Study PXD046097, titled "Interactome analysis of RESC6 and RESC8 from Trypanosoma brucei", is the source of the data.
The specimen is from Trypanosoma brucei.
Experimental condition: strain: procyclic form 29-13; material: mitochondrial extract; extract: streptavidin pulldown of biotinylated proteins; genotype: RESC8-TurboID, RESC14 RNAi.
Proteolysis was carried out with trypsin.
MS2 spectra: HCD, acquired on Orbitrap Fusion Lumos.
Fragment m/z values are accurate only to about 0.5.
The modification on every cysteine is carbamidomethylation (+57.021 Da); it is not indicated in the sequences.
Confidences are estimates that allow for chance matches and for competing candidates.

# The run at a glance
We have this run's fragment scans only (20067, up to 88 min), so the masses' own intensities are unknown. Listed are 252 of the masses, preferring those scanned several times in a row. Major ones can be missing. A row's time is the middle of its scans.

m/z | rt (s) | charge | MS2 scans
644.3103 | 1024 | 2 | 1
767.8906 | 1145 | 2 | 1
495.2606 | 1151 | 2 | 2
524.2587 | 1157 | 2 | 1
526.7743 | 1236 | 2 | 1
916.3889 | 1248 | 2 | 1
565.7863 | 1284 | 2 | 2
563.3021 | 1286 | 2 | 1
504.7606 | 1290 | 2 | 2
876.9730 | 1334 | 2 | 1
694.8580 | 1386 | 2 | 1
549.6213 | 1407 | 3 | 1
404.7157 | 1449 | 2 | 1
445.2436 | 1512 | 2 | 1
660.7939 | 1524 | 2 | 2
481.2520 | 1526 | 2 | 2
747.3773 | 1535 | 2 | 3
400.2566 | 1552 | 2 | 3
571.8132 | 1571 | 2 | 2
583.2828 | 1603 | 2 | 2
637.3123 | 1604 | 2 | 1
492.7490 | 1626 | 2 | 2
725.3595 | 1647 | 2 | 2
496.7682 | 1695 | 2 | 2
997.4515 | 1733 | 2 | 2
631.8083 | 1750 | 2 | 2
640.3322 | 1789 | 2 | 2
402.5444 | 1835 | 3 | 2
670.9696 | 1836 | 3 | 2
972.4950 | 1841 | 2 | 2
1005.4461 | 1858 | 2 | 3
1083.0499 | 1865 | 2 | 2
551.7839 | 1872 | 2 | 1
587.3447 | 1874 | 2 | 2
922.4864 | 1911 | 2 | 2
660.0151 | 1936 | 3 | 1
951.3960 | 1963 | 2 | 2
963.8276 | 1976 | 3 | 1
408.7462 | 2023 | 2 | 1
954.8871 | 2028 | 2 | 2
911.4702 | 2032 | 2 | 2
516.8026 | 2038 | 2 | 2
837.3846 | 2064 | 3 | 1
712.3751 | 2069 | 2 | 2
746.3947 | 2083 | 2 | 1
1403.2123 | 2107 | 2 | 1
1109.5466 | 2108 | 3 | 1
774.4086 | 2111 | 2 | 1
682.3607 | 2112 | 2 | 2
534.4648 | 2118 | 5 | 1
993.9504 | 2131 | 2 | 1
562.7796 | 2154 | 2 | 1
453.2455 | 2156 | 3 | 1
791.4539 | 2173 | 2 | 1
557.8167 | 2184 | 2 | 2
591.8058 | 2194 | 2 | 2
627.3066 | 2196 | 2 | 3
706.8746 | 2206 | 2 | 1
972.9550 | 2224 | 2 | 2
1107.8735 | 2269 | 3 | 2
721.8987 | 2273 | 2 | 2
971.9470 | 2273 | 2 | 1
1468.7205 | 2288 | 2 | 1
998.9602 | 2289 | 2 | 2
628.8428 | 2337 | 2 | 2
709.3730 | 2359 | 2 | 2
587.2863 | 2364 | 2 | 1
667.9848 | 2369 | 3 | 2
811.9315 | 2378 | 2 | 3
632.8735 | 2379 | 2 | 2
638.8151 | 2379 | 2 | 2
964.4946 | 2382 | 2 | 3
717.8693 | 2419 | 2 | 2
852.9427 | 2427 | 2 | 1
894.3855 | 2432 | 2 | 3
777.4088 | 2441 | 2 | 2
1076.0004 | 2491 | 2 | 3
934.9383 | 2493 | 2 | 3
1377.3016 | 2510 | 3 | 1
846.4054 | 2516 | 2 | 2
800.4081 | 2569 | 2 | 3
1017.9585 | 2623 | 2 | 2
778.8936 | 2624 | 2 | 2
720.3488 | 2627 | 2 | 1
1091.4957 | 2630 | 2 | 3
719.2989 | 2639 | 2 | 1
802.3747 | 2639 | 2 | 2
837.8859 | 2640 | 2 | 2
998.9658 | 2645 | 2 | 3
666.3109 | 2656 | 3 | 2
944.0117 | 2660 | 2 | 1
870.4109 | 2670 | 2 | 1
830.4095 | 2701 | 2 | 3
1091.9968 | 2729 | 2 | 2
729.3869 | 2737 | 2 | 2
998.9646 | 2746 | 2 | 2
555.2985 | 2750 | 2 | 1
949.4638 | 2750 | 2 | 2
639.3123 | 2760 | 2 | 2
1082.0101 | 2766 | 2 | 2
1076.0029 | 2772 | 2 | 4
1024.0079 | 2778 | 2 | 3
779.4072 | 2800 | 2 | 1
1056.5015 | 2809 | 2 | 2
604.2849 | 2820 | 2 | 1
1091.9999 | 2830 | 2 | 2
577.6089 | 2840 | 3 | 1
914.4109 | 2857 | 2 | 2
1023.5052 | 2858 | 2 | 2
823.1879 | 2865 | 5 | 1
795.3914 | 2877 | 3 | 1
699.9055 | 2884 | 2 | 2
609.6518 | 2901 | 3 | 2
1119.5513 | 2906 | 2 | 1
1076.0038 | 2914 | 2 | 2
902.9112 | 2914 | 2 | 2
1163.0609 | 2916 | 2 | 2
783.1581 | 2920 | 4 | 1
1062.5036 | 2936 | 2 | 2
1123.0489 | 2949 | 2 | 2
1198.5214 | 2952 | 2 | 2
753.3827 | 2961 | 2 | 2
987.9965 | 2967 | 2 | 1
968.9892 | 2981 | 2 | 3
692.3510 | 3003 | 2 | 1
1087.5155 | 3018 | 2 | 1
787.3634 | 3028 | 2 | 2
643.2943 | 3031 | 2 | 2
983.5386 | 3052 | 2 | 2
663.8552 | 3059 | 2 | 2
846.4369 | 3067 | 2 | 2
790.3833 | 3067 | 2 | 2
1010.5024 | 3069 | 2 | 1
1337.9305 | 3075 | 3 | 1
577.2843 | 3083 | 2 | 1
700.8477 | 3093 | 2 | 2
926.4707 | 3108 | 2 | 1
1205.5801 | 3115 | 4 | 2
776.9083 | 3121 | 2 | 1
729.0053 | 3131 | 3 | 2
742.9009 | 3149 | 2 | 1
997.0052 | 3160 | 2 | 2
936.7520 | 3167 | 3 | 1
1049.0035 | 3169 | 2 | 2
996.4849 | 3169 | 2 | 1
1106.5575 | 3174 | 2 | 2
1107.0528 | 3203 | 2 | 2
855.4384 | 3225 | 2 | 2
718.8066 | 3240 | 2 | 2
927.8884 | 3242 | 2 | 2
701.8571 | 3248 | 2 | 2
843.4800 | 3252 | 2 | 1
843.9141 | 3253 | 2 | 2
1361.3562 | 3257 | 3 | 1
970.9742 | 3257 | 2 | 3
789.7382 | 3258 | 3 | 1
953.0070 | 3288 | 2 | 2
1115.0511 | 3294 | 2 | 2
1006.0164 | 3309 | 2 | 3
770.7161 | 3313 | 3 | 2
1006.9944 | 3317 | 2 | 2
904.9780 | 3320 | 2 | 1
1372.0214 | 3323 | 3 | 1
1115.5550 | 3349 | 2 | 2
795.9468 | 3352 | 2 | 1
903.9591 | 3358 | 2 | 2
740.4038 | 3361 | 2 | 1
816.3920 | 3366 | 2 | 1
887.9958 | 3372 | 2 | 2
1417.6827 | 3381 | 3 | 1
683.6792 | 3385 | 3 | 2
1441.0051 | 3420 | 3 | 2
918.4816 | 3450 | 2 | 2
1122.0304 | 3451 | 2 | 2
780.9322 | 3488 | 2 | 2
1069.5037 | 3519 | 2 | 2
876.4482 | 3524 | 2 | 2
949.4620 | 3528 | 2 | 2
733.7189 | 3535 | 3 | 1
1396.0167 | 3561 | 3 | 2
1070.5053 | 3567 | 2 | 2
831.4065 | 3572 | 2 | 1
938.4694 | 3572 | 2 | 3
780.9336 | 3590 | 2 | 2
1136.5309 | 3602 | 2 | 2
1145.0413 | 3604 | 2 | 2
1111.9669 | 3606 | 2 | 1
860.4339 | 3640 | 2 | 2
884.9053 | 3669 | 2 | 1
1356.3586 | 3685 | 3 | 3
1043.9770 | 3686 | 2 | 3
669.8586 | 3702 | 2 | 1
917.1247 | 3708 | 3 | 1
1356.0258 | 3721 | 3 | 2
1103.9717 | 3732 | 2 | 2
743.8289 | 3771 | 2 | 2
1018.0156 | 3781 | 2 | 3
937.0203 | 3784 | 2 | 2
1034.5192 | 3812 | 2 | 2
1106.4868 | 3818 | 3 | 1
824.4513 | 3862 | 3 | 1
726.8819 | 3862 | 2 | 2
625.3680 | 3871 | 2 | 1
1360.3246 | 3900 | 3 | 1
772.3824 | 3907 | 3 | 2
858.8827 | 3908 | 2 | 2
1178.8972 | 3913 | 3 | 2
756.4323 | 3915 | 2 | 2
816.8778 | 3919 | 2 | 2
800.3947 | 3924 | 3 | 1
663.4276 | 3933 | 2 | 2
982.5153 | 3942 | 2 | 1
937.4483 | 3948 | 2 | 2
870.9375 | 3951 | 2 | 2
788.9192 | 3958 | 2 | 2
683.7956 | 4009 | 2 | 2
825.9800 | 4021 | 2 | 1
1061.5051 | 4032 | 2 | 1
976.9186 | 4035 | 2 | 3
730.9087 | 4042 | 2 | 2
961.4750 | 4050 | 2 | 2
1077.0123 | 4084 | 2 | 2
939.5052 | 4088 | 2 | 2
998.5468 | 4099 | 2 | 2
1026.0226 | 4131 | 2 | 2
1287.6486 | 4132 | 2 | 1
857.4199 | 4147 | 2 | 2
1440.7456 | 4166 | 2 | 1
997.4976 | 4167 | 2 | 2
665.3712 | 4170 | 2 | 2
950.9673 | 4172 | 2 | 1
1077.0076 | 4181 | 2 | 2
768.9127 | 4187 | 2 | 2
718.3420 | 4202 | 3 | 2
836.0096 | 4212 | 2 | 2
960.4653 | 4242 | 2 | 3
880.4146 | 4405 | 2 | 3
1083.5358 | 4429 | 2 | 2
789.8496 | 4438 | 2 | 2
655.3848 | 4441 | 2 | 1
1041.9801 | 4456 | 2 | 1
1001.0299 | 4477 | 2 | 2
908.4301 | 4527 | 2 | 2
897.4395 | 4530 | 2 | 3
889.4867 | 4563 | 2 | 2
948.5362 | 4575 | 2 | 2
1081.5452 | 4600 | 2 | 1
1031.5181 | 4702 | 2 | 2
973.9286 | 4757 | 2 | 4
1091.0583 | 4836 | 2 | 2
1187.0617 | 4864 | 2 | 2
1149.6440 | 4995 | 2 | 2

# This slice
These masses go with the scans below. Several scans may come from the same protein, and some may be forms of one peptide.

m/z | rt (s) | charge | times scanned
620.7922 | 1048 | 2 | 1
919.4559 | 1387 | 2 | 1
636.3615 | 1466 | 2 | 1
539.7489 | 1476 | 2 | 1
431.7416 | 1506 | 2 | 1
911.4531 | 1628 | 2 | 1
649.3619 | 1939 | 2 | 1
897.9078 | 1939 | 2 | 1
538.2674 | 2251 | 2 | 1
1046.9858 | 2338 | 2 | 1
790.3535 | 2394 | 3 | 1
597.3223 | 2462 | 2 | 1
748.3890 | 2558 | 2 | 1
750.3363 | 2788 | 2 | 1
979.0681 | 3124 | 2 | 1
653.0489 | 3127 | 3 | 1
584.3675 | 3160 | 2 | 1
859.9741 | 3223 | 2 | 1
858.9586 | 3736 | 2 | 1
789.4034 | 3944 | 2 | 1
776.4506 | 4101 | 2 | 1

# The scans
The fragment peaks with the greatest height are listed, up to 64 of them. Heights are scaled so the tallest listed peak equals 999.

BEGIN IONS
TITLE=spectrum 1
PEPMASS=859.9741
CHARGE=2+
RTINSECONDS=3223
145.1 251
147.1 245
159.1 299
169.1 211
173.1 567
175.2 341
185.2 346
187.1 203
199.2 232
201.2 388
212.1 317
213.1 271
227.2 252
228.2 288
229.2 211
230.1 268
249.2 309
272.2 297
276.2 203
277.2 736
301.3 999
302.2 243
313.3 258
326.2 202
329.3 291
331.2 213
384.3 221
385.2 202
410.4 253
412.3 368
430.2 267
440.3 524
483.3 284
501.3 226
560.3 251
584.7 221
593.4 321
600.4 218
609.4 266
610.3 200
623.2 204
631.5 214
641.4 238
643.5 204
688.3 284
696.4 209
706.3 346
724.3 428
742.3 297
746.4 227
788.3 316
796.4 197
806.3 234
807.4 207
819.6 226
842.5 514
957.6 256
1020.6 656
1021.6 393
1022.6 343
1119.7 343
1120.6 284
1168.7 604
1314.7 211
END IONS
Fragment ions: y(1) (147.1) | y(3) (301.3) | y(5) (593.4) | y(6) (706.3) | y(7) (807.4) | y(10) (1119.7) | y(10)^2 (560.3) | y(14)^2 (724.3) | b(2) (173.1) | b(3) (272.2) | b(6) (501.3) | b(7) (600.4) | y(2)-NH3 (187.1) | y(6)-H2O (688.3) | b(5)-H2O (412.3) | b(6)-H2O (483.3) | a(2) (145.1) | a(8) (643.5) | y(4) or b(5) (430.2) | y(10) 13C (1120.6)
ID: TAVTGAVAQLTIYEPGK (99%)
From: Uncharacterized protein (Tb11.02.3900, Q385G1)

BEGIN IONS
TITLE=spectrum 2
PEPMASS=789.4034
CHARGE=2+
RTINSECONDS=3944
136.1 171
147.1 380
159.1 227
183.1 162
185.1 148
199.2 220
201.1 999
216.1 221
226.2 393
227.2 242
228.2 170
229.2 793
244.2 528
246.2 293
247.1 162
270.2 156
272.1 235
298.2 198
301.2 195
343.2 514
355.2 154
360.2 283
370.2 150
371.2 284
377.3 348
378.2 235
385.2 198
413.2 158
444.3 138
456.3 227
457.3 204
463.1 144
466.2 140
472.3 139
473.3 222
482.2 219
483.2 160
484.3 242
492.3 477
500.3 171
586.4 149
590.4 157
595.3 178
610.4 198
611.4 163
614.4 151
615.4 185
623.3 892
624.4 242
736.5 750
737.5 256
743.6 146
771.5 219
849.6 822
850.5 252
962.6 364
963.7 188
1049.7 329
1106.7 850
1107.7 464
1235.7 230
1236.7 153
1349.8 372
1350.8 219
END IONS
Fragment ions: y(1) (147.1) | y(2) (246.2) | y(3) (377.3) | y(4) (492.3) | y(5) (623.3) | y(6) (736.5) | y(7) (849.6) | y(8) (962.6) | y(9) (1049.7) | y(10) (1106.7) | y(11) (1235.7) | y(12) (1349.8) | b(2) (229.2) | b(3) (343.2) | b(4) (472.3) | y(3)-NH3 (360.2) | a(2) (201.1) | a(4) (444.3) | y(5) 13C (624.4) | y(6) 13C (737.5) | y(7) 13C (850.5) | y(8) 13C (963.7) | y(10) 13C (1107.7) | y(11) 13C (1236.7) | y(12) 13C (1350.8)
ID: VENEGSLLIMDMVK (99%)
From: CS domain-containing protein (Tb11.01.3290, Q383D2)

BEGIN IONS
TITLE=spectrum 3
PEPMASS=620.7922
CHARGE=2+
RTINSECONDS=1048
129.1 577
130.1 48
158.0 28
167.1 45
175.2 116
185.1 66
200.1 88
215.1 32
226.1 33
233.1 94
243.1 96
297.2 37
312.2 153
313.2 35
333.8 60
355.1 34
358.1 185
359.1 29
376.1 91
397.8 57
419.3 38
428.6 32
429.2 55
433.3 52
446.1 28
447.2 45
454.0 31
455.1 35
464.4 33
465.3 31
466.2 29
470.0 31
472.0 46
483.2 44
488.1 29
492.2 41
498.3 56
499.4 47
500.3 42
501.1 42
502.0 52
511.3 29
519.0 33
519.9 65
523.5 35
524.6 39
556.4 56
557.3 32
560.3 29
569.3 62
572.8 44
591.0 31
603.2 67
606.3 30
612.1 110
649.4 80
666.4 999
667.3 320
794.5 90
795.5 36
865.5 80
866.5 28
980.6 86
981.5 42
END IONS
Fragment ions: y(1) (175.2) | y(2) (312.2) | y(4) (498.3) | y(5) (569.3) | y(6) (666.4) | y(7) (794.5) | y(8) (865.5) | y(8)^2 (433.3) | y(9) (980.6) | b(3) (376.1) | b(4) (447.2) | y(6)-NH3 (649.4) | b(2)-H2O (243.1) | b(3)-H2O (358.1) | b(4)-H2O (429.2) | a(2) (233.1) | precursor-H2O^2 (612.1) | y(6) 13C (667.3) | y(7) 13C (795.5) | y(8) 13C (866.5) | y(9) 13C (981.5)
ID: EMDAKPAGEHR (99%)
From: RIIa domain-containing protein (Tb09.211.2250, Q38DT2)

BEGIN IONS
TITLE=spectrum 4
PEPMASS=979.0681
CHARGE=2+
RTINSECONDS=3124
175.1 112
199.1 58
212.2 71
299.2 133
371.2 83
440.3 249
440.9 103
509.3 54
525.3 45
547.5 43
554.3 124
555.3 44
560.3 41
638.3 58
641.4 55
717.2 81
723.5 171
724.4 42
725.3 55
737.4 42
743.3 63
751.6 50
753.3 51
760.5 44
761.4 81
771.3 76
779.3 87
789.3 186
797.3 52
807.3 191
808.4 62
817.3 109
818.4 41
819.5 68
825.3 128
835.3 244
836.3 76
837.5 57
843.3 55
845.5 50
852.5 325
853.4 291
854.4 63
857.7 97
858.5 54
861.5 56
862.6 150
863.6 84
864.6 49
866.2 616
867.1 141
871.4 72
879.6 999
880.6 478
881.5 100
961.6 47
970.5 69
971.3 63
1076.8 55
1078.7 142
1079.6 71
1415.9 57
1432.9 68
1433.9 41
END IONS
Fragment ions: y(1) (175.1) | y(3) (371.2) | y(8) (879.6) | y(10)^2 (547.5) | y(13) (1432.9) | y(14)^2 (760.5) | y(15)^2 (817.3) | y(16)^2 (866.2) | b(5) (525.3) | b(10) (1078.7) | y(4)-H2O (509.3) | y(8)-H2O (861.5) | y(8)-NH3 (862.6) | y(10)-NH3 (1076.8) | y(13)-NH3 (1415.9) | a(2) (199.1) | y(13)^2 or b(7)-H2O (717.2) | y(8)-NH3 13C (863.6) | y(8) 13C (880.6) | b(10) 13C (1079.6) | y(13) 13C (1433.9)
ID: LLPNSPLEVDPVGVRPVR (90%)
From: RNA editing complex protein MP67 (Tb10.70.1750, Q38B71)

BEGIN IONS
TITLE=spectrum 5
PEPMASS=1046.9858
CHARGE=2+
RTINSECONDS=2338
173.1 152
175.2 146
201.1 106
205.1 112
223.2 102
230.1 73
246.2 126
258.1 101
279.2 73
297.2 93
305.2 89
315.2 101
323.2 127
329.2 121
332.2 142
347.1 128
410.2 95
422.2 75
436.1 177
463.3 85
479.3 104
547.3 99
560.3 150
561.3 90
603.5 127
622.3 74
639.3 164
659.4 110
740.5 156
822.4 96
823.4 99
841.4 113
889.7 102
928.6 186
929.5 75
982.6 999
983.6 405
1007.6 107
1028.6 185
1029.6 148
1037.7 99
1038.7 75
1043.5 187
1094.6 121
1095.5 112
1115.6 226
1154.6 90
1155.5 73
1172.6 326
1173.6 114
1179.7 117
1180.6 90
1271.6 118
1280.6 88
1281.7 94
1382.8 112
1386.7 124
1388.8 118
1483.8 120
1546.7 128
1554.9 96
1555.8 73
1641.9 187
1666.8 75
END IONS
Fragment ions: none
ID: no confident match

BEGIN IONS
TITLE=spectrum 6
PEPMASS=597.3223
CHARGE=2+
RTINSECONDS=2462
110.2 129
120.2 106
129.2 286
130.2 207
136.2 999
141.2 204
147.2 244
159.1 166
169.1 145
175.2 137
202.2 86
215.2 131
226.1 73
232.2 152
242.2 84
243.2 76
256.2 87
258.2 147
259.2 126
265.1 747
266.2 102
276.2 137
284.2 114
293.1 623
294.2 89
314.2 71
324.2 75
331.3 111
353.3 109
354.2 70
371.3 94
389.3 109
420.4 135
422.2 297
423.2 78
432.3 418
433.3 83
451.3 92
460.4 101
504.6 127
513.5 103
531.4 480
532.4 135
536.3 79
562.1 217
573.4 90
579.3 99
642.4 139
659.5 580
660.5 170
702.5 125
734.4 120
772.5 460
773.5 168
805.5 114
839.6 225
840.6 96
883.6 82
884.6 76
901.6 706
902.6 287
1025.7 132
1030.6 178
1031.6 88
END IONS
Fragment ions: y(1) (147.2) | y(2) (276.2) | y(3) (389.3) | y(4) (460.4) | y(5) (573.4) | y(6) (702.5) | y(7) (839.6) | y(7)^2 (420.4) | y(8) (1025.7) | y(8)^2 (513.5) | y(9)^2 (562.1) | b(2) (169.1) | b(6) (734.4) | b(7) (805.5) | y(1)-H2O (129.2) | y(2)-H2O (258.2) | y(3)-H2O (371.3) | a(2) (141.2) | H immonium (110.2) | W immonium (159.1) | y(7) 13C (840.6)
ID: APWHELALEK (99%)
From: RNA editing complex protein MP67 (Tb10.70.1750, Q38B71)

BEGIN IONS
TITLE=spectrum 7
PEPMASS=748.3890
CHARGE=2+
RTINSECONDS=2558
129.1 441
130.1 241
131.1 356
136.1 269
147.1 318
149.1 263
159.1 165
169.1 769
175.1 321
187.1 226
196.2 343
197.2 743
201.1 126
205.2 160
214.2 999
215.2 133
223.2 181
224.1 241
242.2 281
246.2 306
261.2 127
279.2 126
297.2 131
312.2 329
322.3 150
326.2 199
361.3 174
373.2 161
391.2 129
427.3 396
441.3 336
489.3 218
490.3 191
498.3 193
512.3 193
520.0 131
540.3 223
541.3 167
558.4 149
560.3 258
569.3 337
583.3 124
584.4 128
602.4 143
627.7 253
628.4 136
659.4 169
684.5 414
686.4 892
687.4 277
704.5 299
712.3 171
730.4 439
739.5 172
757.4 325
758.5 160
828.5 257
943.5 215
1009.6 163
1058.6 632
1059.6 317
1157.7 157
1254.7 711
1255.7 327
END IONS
Fragment ions: y(1) (147.1) | y(2) (246.2) | y(3) (361.3) | y(4) (490.3) | y(6) (686.4) | y(7) (757.4) | y(8) (828.5) | y(9) (943.5) | y(10) (1058.6) | y(11) (1157.7) | y(12) (1254.7) | y(13)^2 (684.5) | b(2) (242.2) | y(1)-H2O (129.1) | b(2)-H2O (224.1) | b(3)-NH3 (322.3) | a(2) (214.2) | y(6) 13C (687.4) | y(7) 13C (758.5) | y(10) 13C (1059.6) | y(12) 13C (1255.7)
ID: QLPVDDAAPVEDVK (99%)
From: Leucine-rich repeat protein (LRRP) (Tb11.01.8640, Q380Z8)

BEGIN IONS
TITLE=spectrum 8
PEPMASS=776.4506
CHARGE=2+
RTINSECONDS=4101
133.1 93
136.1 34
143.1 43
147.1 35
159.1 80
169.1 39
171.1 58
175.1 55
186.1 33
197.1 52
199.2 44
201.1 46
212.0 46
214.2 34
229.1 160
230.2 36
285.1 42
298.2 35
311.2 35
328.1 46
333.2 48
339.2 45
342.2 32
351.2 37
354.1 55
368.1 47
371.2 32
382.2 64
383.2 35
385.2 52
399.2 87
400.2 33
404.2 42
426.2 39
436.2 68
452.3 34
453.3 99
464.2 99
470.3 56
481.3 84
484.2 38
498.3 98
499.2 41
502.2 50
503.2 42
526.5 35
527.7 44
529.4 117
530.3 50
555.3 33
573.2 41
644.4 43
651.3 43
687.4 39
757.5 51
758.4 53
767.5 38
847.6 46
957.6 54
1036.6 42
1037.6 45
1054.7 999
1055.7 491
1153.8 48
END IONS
Fragment ions: y(1) (175.1) | y(4) (529.4) | y(5) (644.4) | y(6) (757.5) | y(8) (957.6) | y(9) (1054.7) | y(10) (1153.8) | b(2) (171.1) | b(3) (285.1) | b(4) (399.2) | b(5) (498.3) | y(9)-H2O (1036.6) | y(9)-NH3 (1037.6) | b(4)-NH3 (382.2) | b(5)-NH3 (481.3) | a(2) (143.1) | a(4) (371.2) | b(4) 13C (400.2) | b(5) 13C (499.2) | y(4) 13C (530.3) | y(9) 13C (1055.7)
ID: GLNNVPSLLDLQIR (99%)
From: Leucine-rich repeat protein (LRRP) (Tb11.01.8640, Q380Z8)

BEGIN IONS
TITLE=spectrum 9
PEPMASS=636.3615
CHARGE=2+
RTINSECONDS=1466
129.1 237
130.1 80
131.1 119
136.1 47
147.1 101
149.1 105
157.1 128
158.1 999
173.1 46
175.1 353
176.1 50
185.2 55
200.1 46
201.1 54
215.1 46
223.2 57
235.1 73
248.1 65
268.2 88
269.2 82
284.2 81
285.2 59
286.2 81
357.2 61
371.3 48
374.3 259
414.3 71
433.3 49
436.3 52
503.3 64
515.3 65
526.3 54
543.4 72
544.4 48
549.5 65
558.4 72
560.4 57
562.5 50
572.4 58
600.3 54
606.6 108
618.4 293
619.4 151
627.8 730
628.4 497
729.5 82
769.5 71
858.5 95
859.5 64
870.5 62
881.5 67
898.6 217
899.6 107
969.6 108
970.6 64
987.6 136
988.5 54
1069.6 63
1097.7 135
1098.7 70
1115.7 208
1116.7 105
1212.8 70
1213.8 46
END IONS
Fragment ions: y(1) (175.1) | y(3) (374.3) | y(4) (503.3) | y(6) (729.5) | y(7) (858.5) | y(8) (987.6) | y(9) (1115.7) | y(9)^2 (558.4) | b(3) (414.3) | b(4) (543.4) | b(6) (769.5) | b(7) (898.6) | b(8) (969.6) | b(9) (1097.7) | y(1)-H2O (157.1) | y(1)-NH3 (158.1) | y(2)-NH3 (286.2) | y(3)-NH3 (357.2) | b(2)-NH3 (268.2) | b(4)-NH3 (526.3) | b(7)-NH3 (881.5) | a(1) (129.1) | a(4) (515.3) | a(7) (870.5) | a(9) (1069.6) | precursor-H2O^2 (627.8) | y(7) 13C (859.5) | b(7) 13C (899.6) | y(8) 13C (988.5) | y(9) 13C (1116.7)
ID: RKEELLEAQR (99%)
From: Radial spoke protein 3, putative (Tb11.47.0034, Q387D7)

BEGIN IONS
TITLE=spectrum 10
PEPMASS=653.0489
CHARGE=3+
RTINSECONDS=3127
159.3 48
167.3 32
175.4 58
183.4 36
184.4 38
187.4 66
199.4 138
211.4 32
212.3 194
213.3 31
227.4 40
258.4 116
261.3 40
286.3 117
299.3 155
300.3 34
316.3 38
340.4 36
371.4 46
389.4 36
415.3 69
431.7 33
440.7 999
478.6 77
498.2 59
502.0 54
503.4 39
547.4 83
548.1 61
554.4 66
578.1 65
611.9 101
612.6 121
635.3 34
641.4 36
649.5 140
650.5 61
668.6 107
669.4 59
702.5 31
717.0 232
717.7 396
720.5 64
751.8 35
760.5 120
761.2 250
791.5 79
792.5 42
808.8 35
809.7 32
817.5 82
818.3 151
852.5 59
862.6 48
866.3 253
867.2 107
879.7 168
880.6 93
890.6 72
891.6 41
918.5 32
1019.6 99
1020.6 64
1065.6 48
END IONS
The same neutral mass as scan 4, at another charge and at about the same time. Recurring here: that scan's y(3), y(8), y(10)^2, y(14)^2, y(15)^2 and y(16)^2.
Fragment ions: y(3) (371.4) | y(8) (879.7) | y(8)^2 (440.7) | y(10)^2 (547.4) | y(11)^2 (611.9) | y(12)^2 (668.6) | y(13)^2 (717.0) | y(14)^2 (760.5) | y(15)^2 (817.5) | y(16)^2 (866.3) | y(8) 13C (880.6)
ID: LLPNSPLEVDPVGVRPVR (99%)
From: RNA editing complex protein MP67 (Tb10.70.1750, Q38B71)

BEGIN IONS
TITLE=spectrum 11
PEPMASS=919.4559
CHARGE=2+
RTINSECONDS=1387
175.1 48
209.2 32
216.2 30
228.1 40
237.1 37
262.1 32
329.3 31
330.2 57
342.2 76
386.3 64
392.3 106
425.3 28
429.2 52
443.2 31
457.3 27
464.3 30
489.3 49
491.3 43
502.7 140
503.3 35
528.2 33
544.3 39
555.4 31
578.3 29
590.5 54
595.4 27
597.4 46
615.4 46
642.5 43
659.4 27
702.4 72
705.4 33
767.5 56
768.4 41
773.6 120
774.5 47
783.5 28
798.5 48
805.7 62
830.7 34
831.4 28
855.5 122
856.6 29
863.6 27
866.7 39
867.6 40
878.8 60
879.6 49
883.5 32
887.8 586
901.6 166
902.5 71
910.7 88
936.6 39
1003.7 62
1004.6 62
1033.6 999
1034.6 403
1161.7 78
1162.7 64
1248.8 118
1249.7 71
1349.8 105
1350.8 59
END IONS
Fragment ions: y(1) (175.1) | y(3) (329.3) | y(4) (386.3) | y(5) (457.3) | y(6) (544.3) | y(7) (615.4) | y(8) (702.4) | y(9) (773.6) | y(10) (936.6) | y(11) (1033.6) | y(12) (1161.7) | y(13) (1248.8) | y(14) (1349.8) | b(2) (228.1) | b(3) (342.2) | b(4) (489.3) | b(5) (590.5) | b(8) (902.5) | y(7)-H2O (597.4) | b(6)-H2O (659.4) | precursor-H2O^2 (910.7) | y(9) 13C (774.5) | y(11) 13C (1034.6) | y(12) 13C (1162.7) | y(13) 13C (1249.7) | y(14) 13C (1350.8)
ID: LNNM[Oxidation]TSKPYASASAGPGR (99%)
From: CS domain-containing protein (Tb11.01.3290, Q383D2)

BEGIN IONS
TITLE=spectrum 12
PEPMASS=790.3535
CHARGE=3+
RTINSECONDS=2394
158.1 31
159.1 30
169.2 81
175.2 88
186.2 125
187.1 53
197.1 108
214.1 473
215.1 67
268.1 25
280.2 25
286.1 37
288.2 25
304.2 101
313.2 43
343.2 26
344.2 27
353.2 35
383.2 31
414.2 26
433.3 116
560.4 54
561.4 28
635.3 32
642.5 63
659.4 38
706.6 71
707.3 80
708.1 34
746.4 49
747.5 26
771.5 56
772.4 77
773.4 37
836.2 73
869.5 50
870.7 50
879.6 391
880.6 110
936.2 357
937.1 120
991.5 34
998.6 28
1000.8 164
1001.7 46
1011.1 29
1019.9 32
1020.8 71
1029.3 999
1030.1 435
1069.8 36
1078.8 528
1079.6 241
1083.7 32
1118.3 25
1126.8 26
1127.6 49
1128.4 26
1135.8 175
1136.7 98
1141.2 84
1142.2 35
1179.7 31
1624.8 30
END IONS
Fragment ions: y(1) (175.2) | y(2) (304.2) | y(3) (433.3) | y(5) (635.3) | y(7) (869.5) | y(8) (998.6) | y(9) (1127.6) | y(10)^2 (642.5) | y(12)^2 (771.5) | y(13)^2 (836.2) | y(14)^2 (879.6) | y(15)^2 (936.2) | y(16)^2 (1000.8) | y(17)^2 (1029.3) | y(18)^2 (1078.8) | y(19)^2 (1135.8) | b(2) (214.1) | b(3) (313.2) | y(1)-NH3 (158.1) | y(2)-H2O (286.1) | y(16)-H2O^2 (991.5) | b(2)-NH3 (197.1) | b(4)-NH3 (353.2) | a(2) (186.2) | y(9) 13C (1128.4)
ID: VNVGELSEEEREEYASDEER (99%)
From: CS domain-containing protein (Tb11.01.3290, Q383D2)

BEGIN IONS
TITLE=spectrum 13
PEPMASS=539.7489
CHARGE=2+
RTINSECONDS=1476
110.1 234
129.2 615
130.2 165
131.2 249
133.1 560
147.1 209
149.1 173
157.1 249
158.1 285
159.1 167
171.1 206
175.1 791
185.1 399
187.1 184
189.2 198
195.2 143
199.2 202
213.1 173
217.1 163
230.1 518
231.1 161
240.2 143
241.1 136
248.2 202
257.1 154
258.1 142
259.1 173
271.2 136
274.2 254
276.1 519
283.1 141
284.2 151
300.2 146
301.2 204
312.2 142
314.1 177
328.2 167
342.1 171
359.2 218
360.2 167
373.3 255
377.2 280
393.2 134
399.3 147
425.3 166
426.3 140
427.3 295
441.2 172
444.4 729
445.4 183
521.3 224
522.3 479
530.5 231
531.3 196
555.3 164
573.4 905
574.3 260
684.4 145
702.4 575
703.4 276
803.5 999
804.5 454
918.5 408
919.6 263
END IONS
Fragment ions: y(1) (175.1) | y(2) (274.2) | y(3) (373.3) | y(4) (444.4) | y(5) (573.4) | y(6) (702.4) | y(7) (803.5) | y(8) (918.5) | b(2) (276.1) | b(3) (377.2) | y(4)-NH3 (427.3) | y(5)-H2O (555.3) | y(6)-H2O (684.4) | b(3)-H2O (359.2) | a(1) (133.1) | a(2) (248.2) | y(4) 13C (445.4) | y(5) 13C (574.3) | y(6) 13C (703.4) | y(7) 13C (804.5) | y(8) 13C (919.6)
ID: CDTEEAVVR (99%)
From: RNA editing complex protein MP67 (Tb10.70.1750, Q38B71)

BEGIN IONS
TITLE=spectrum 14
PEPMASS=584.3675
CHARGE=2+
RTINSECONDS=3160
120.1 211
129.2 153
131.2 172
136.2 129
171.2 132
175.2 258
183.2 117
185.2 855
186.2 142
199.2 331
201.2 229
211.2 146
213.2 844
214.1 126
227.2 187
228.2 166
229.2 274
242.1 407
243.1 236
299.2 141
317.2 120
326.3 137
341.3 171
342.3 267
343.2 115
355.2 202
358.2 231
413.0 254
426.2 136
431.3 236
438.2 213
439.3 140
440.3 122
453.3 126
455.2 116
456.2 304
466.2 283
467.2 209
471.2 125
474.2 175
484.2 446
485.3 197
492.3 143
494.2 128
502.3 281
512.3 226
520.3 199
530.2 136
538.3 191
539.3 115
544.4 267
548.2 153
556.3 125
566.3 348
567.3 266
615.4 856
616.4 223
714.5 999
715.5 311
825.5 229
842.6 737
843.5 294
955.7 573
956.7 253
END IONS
Fragment ions: y(1) (175.2) | y(3) (317.2) | y(4) (431.3) | y(5) (544.4) | y(6) (615.4) | y(7) (714.5) | y(8) (842.6) | y(9) (955.7) | b(2) (213.2) | b(3) (326.3) | y(2)-NH3 (229.2) | y(3)-H2O (299.2) | y(8)-NH3 (825.5) | a(2) (185.2) | y(6) 13C (616.4) | y(7) 13C (715.5) | y(8) 13C (843.5) | y(9) 13C (956.7)
ID: VLLQVALNAAR (99%)
From: Uncharacterized protein (Tb09.211.0170, Q38EE4)

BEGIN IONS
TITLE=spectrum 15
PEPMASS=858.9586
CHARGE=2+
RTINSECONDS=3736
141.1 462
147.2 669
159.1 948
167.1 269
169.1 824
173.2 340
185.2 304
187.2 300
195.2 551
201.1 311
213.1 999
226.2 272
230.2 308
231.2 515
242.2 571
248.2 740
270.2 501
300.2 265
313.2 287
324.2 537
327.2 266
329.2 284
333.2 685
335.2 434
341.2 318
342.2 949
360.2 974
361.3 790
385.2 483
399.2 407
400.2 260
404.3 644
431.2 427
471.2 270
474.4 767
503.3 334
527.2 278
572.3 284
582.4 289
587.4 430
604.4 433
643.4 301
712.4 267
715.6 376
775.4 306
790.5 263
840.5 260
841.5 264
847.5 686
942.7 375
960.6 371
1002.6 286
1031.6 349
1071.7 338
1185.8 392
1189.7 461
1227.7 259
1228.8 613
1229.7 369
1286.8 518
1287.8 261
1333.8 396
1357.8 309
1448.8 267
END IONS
Fragment ions: y(1) (147.2) | y(2) (248.2) | y(4) (474.4) | y(5) (587.4) | y(6) (715.6) | y(8) (942.7) | y(9) (1071.7) | y(10) (1185.8) | y(11) (1286.8) | y(12) (1357.8) | b(2) (231.2) | b(3) (360.2) | b(4) (431.2) | b(7) (775.4) | b(9) (1002.6) | b(2)-H2O (213.1) | b(3)-H2O (342.2) | y(11) 13C (1287.8)
ID: [Acetyl]-STEATNENLQILLTK (99%)
From: Uncharacterized protein (30M24.357, Q586P9)

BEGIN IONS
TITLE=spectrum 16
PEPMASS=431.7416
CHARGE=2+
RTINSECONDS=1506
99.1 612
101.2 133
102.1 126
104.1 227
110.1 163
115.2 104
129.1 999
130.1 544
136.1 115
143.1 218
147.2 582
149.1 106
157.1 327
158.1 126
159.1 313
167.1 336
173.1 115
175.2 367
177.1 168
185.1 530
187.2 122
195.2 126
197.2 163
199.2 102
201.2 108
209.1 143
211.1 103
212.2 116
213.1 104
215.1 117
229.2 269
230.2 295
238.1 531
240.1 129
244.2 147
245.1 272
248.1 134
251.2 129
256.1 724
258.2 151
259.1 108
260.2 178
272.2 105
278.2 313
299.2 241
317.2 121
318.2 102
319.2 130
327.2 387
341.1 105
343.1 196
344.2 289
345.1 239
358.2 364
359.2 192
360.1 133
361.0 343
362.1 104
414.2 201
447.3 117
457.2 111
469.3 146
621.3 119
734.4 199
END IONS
Fragment ions: y(1) (147.2) | y(2) (278.2) | y(5) (621.3) | y(6) (734.4) | y(1)-H2O (129.1) | y(2)-H2O (260.2) | b(4)-NH3 (469.3) | a(1) (101.2) | M immonium (104.1)
ID: KLDEVMK (90%)
From: CS domain-containing protein (Tb11.01.3290, Q383D2)

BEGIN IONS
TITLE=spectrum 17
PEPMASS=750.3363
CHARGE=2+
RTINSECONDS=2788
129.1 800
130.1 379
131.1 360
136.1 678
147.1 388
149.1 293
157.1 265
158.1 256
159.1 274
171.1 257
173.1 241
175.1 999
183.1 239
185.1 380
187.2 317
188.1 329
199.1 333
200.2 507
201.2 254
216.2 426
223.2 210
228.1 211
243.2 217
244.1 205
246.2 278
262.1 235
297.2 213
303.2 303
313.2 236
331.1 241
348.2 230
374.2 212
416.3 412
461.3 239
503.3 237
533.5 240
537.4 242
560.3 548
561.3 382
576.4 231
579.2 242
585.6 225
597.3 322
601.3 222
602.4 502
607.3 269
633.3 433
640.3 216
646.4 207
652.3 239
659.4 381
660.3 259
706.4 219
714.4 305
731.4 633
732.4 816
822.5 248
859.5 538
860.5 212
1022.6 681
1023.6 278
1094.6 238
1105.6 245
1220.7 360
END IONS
Fragment ions: y(1) (175.1) | y(3) (416.3) | y(4) (602.4) | y(5) (731.4) | y(6) (859.5) | y(7) (1022.6) | y(8)^2 (585.6) | b(2) (216.2) | b(3) (331.1) | y(1)-H2O (157.1) | b(2)-NH3 (199.1) | b(3)-H2O (313.2) | b(4)-NH3 (461.3) | a(2) (188.1) | y(2) or a(3) (303.2) | Y immonium (136.1) | W immonium (159.1) | y(6) 13C (860.5) | y(7) 13C (1023.6)
ID: NTDM[Oxidation]YQEWLQR (99%)
From: CS domain-containing protein (Tb11.01.3290, Q383D2)

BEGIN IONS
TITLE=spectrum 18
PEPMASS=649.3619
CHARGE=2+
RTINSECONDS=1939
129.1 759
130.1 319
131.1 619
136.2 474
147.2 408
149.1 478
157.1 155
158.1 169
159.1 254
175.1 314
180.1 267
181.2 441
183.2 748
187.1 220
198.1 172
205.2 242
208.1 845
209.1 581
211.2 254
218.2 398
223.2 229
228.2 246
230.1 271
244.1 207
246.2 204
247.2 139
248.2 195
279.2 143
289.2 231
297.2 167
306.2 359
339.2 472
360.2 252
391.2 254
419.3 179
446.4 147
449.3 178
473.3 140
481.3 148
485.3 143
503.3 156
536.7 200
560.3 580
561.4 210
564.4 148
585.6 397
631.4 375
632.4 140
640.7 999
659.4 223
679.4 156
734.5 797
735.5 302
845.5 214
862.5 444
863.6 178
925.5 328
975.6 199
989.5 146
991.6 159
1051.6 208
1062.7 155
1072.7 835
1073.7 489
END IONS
Fragment ions: y(1) (147.2) | y(2) (218.2) | y(3) (289.2) | y(4) (360.2) | y(5) (473.3) | y(6) (560.3) | y(8) (734.5) | y(9) (862.5) | y(10) (975.6) | y(11) (1072.7) | y(12)^2 (585.6) | b(5) (564.4) | y(1)-H2O (129.1) | y(9)-NH3 (845.5) | b(2)-H2O (208.1) | b(3)-NH3 (306.2) | b(4)-NH3 (419.3) | b(10)-H2O (991.6) | b(11)-H2O (1062.7) | a(2) (198.1) | precursor-H2O^2 (640.7) | y(6) 13C (561.4) | y(8) 13C (735.5) | y(9) 13C (863.6) | y(11) 13C (1073.7)
ID: QPPLQSSSLAAAK (99%)
From: RNA editing complex protein MP67 (Tb10.70.1750, Q38B71)

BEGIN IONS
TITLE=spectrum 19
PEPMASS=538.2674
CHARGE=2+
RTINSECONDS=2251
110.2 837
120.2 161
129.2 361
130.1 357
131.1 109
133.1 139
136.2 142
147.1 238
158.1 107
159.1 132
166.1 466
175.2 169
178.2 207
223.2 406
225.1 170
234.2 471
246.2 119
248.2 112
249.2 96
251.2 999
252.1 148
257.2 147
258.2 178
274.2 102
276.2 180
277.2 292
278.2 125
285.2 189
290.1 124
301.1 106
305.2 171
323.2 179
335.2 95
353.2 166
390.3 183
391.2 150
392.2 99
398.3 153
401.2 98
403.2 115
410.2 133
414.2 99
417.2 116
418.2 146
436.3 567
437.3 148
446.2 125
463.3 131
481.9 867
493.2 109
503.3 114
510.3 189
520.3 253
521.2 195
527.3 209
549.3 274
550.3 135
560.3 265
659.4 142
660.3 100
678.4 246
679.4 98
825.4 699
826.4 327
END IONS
Fragment ions: y(1) (147.1) | y(2) (276.2) | y(3) (436.3) | y(4) (549.3) | y(5) (678.4) | y(6) (825.4) | y(7)^2 (481.9) | b(2) (251.2) | b(3) (398.3) | b(4) (527.3) | y(1)-H2O (129.2) | y(2)-H2O (258.2) | y(3)-H2O (418.2) | a(2) (223.2) | H immonium (110.2) | F immonium (120.2) | y(3) 13C (437.3) | y(5) 13C (679.4) | y(6) 13C (826.4)
ID: LHFEICEK (99%)
From: CS domain-containing protein (Tb11.01.3290, Q383D2)

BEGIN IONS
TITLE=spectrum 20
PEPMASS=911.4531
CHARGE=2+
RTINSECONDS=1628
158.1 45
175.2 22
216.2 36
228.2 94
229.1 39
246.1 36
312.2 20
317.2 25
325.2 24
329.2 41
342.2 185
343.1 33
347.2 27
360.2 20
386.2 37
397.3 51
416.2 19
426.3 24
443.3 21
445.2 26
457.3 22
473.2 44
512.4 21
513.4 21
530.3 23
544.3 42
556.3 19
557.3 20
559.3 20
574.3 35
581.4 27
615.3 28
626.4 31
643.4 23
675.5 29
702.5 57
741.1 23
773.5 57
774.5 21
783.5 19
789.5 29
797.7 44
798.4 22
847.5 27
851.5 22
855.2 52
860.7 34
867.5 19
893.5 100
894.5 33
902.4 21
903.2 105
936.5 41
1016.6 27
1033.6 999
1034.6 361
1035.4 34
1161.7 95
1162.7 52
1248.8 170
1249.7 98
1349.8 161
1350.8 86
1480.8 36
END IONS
Relative to scan 11, the neutral mass is about 16.01 Da lighter. Recurring here: that scan's y(7), y(8), y(9), y(10), y(11), y(12), y(13) and y(14). Shifted by that mass: scan 11's b(4) to 473.2, b(5) to 574.3.
Fragment ions: y(1) (175.2) | y(3) (329.2) | y(4) (386.2) | y(5) (457.3) | y(6) (544.3) | y(7) (615.3) | y(8) (702.5) | y(9) (773.5) | y(10) (936.5) | y(11) (1033.6) | y(12) (1161.7) | y(12)^2 (581.4) | y(13) (1248.8) | y(14) (1349.8) | y(14)^2 (675.5) | y(15) (1480.8) | y(15)^2 (741.1) | b(2) (228.2) | b(3) (342.2) | b(4) (473.2) | b(5) (574.3) | b(7) (789.5) | y(1)-NH3 (158.1) | y(3)-NH3 (312.2) | b(3)-NH3 (325.2) | b(5)-H2O (556.3) | b(5)-NH3 (557.3) | b(6)-H2O (643.4) | a(4) (445.2) | precursor-NH3^2 (903.2) | y(9) 13C (774.5) | y(11) 13C (1034.6) | y(12) 13C (1162.7) | y(13) 13C (1249.7) | y(14) 13C (1350.8)
ID: LNNMTSKPYASASAGPGR (99%)
From: CS domain-containing protein (Tb11.01.3290, Q383D2)

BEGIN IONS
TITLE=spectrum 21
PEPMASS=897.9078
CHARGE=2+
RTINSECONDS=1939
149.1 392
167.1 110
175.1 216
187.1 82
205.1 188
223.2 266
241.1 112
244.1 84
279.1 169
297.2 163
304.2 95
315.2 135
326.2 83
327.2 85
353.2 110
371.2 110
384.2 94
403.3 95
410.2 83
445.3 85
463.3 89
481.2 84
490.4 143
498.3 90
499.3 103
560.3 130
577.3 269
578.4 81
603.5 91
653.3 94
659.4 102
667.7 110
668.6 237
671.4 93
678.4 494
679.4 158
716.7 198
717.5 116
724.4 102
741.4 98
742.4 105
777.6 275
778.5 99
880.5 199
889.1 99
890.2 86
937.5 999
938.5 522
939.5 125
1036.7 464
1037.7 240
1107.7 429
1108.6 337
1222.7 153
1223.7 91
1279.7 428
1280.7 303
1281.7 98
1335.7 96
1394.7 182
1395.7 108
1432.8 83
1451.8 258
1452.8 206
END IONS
Fragment ions: y(1) (175.1) | y(2) (304.2) | y(3) (403.3) | y(4) (490.4) | y(5) (577.3) | y(6) (678.4) | y(7) (777.6) | y(8) (937.5) | y(9) (1036.7) | y(10) (1107.7) | y(11) (1222.7) | y(12) (1279.7) | y(13) (1394.7) | y(14) (1451.8) | y(5)-NH3 (560.3) | b(4)-H2O (326.2) | b(4)-NH3 (327.2) | b(5)-NH3 (384.2) | b(6)-H2O (498.3) | b(6)-NH3 (499.3) | b(8)-NH3 (671.4) | b(9)-H2O (741.4) | b(9)-NH3 (742.4) | precursor-H2O^2 (889.1) | y(5) 13C (578.4) | y(6) 13C (679.4) | y(7) 13C (778.5) | y(8) 13C (938.5) | y(9) 13C (1037.7) | y(10) 13C (1108.6) | y(11) 13C (1223.7) | y(12) 13C (1280.7) | y(13) 13C (1395.7) | y(14) 13C (1452.8)
ID: AGTNGDGDAVCVTSSVER (99%)
From: CS domain-containing protein (Tb11.01.3290, Q383D2)

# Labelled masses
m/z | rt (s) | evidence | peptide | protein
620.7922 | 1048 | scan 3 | EMDAKPAGEHR | RIIa domain-containing protein (Q38DT2)
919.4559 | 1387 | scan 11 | LNNM[Oxidation]TSKPYASASAGPGR | CS domain-containing protein (Q383D2)
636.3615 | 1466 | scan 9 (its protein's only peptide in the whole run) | RKEELLEAQR | Radial spoke protein 3, putative (Q387D7) (rests on one peptide)
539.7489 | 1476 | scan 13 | CDTEEAVVR | RNA editing complex protein MP67 (Q38B71)
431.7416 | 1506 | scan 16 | KLDEVMK | CS domain-containing protein (Q383D2)
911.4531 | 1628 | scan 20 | LNNMTSKPYASASAGPGR | CS domain-containing protein (Q383D2)
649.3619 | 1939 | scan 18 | QPPLQSSSLAAAK | RNA editing complex protein MP67 (Q38B71)
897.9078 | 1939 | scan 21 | AGTNGDGDAVCVTSSVER | CS domain-containing protein (Q383D2)
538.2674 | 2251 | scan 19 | LHFEICEK | CS domain-containing protein (Q383D2)
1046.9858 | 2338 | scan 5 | no label | -
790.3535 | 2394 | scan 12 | VNVGELSEEEREEYASDEER | CS domain-containing protein (Q383D2)
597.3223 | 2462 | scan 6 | APWHELALEK | RNA editing complex protein MP67 (Q38B71)
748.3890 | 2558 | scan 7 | QLPVDDAAPVEDVK | Leucine-rich repeat protein (LRRP) (Q380Z8)
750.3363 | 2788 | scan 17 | NTDM[Oxidation]YQEWLQR | CS domain-containing protein (Q383D2)
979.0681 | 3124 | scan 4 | LLPNSPLEVDPVGVRPVR | RNA editing complex protein MP67 (Q38B71)
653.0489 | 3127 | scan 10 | LLPNSPLEVDPVGVRPVR | RNA editing complex protein MP67 (Q38B71)
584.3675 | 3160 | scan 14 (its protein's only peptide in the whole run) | VLLQVALNAAR | Uncharacterized protein (Q38EE4) (rests on one peptide)
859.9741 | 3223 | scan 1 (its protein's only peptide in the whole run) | TAVTGAVAQLTIYEPGK | Uncharacterized protein (Q385G1) (rests on one peptide)
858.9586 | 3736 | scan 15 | [Acetyl]-STEATNENLQILLTK | 30M24.357
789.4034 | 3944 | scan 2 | VENEGSLLIMDMVK | CS domain-containing protein (Q383D2)
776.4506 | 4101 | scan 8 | GLNNVPSLLDLQIR | Leucine-rich repeat protein (LRRP) (Q380Z8)

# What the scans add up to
- Scans 2, 11, 12, 16, 17, 19, 20 and 21: 7 peptides of CS domain-containing protein (Tb11.01.3290, Q383D2). These scans cover residues 75-88, 207-213, 240-247, 270-289, 427-437 and 524-559 of its 623 residues.
- Scans 4, 6, 10, 13 and 18: 4 peptides of RNA editing complex protein MP67 (Tb10.70.1750, Q38B71). These scans cover residues 393-405, 493-502, 508-516 and 546-563 of its 596 residues.
- Scans 7 and 8: 2 peptides of Leucine-rich repeat protein (LRRP) (Tb11.01.8640, Q380Z8). These scans cover residues 274-287 and 607-620 of its 628 residues.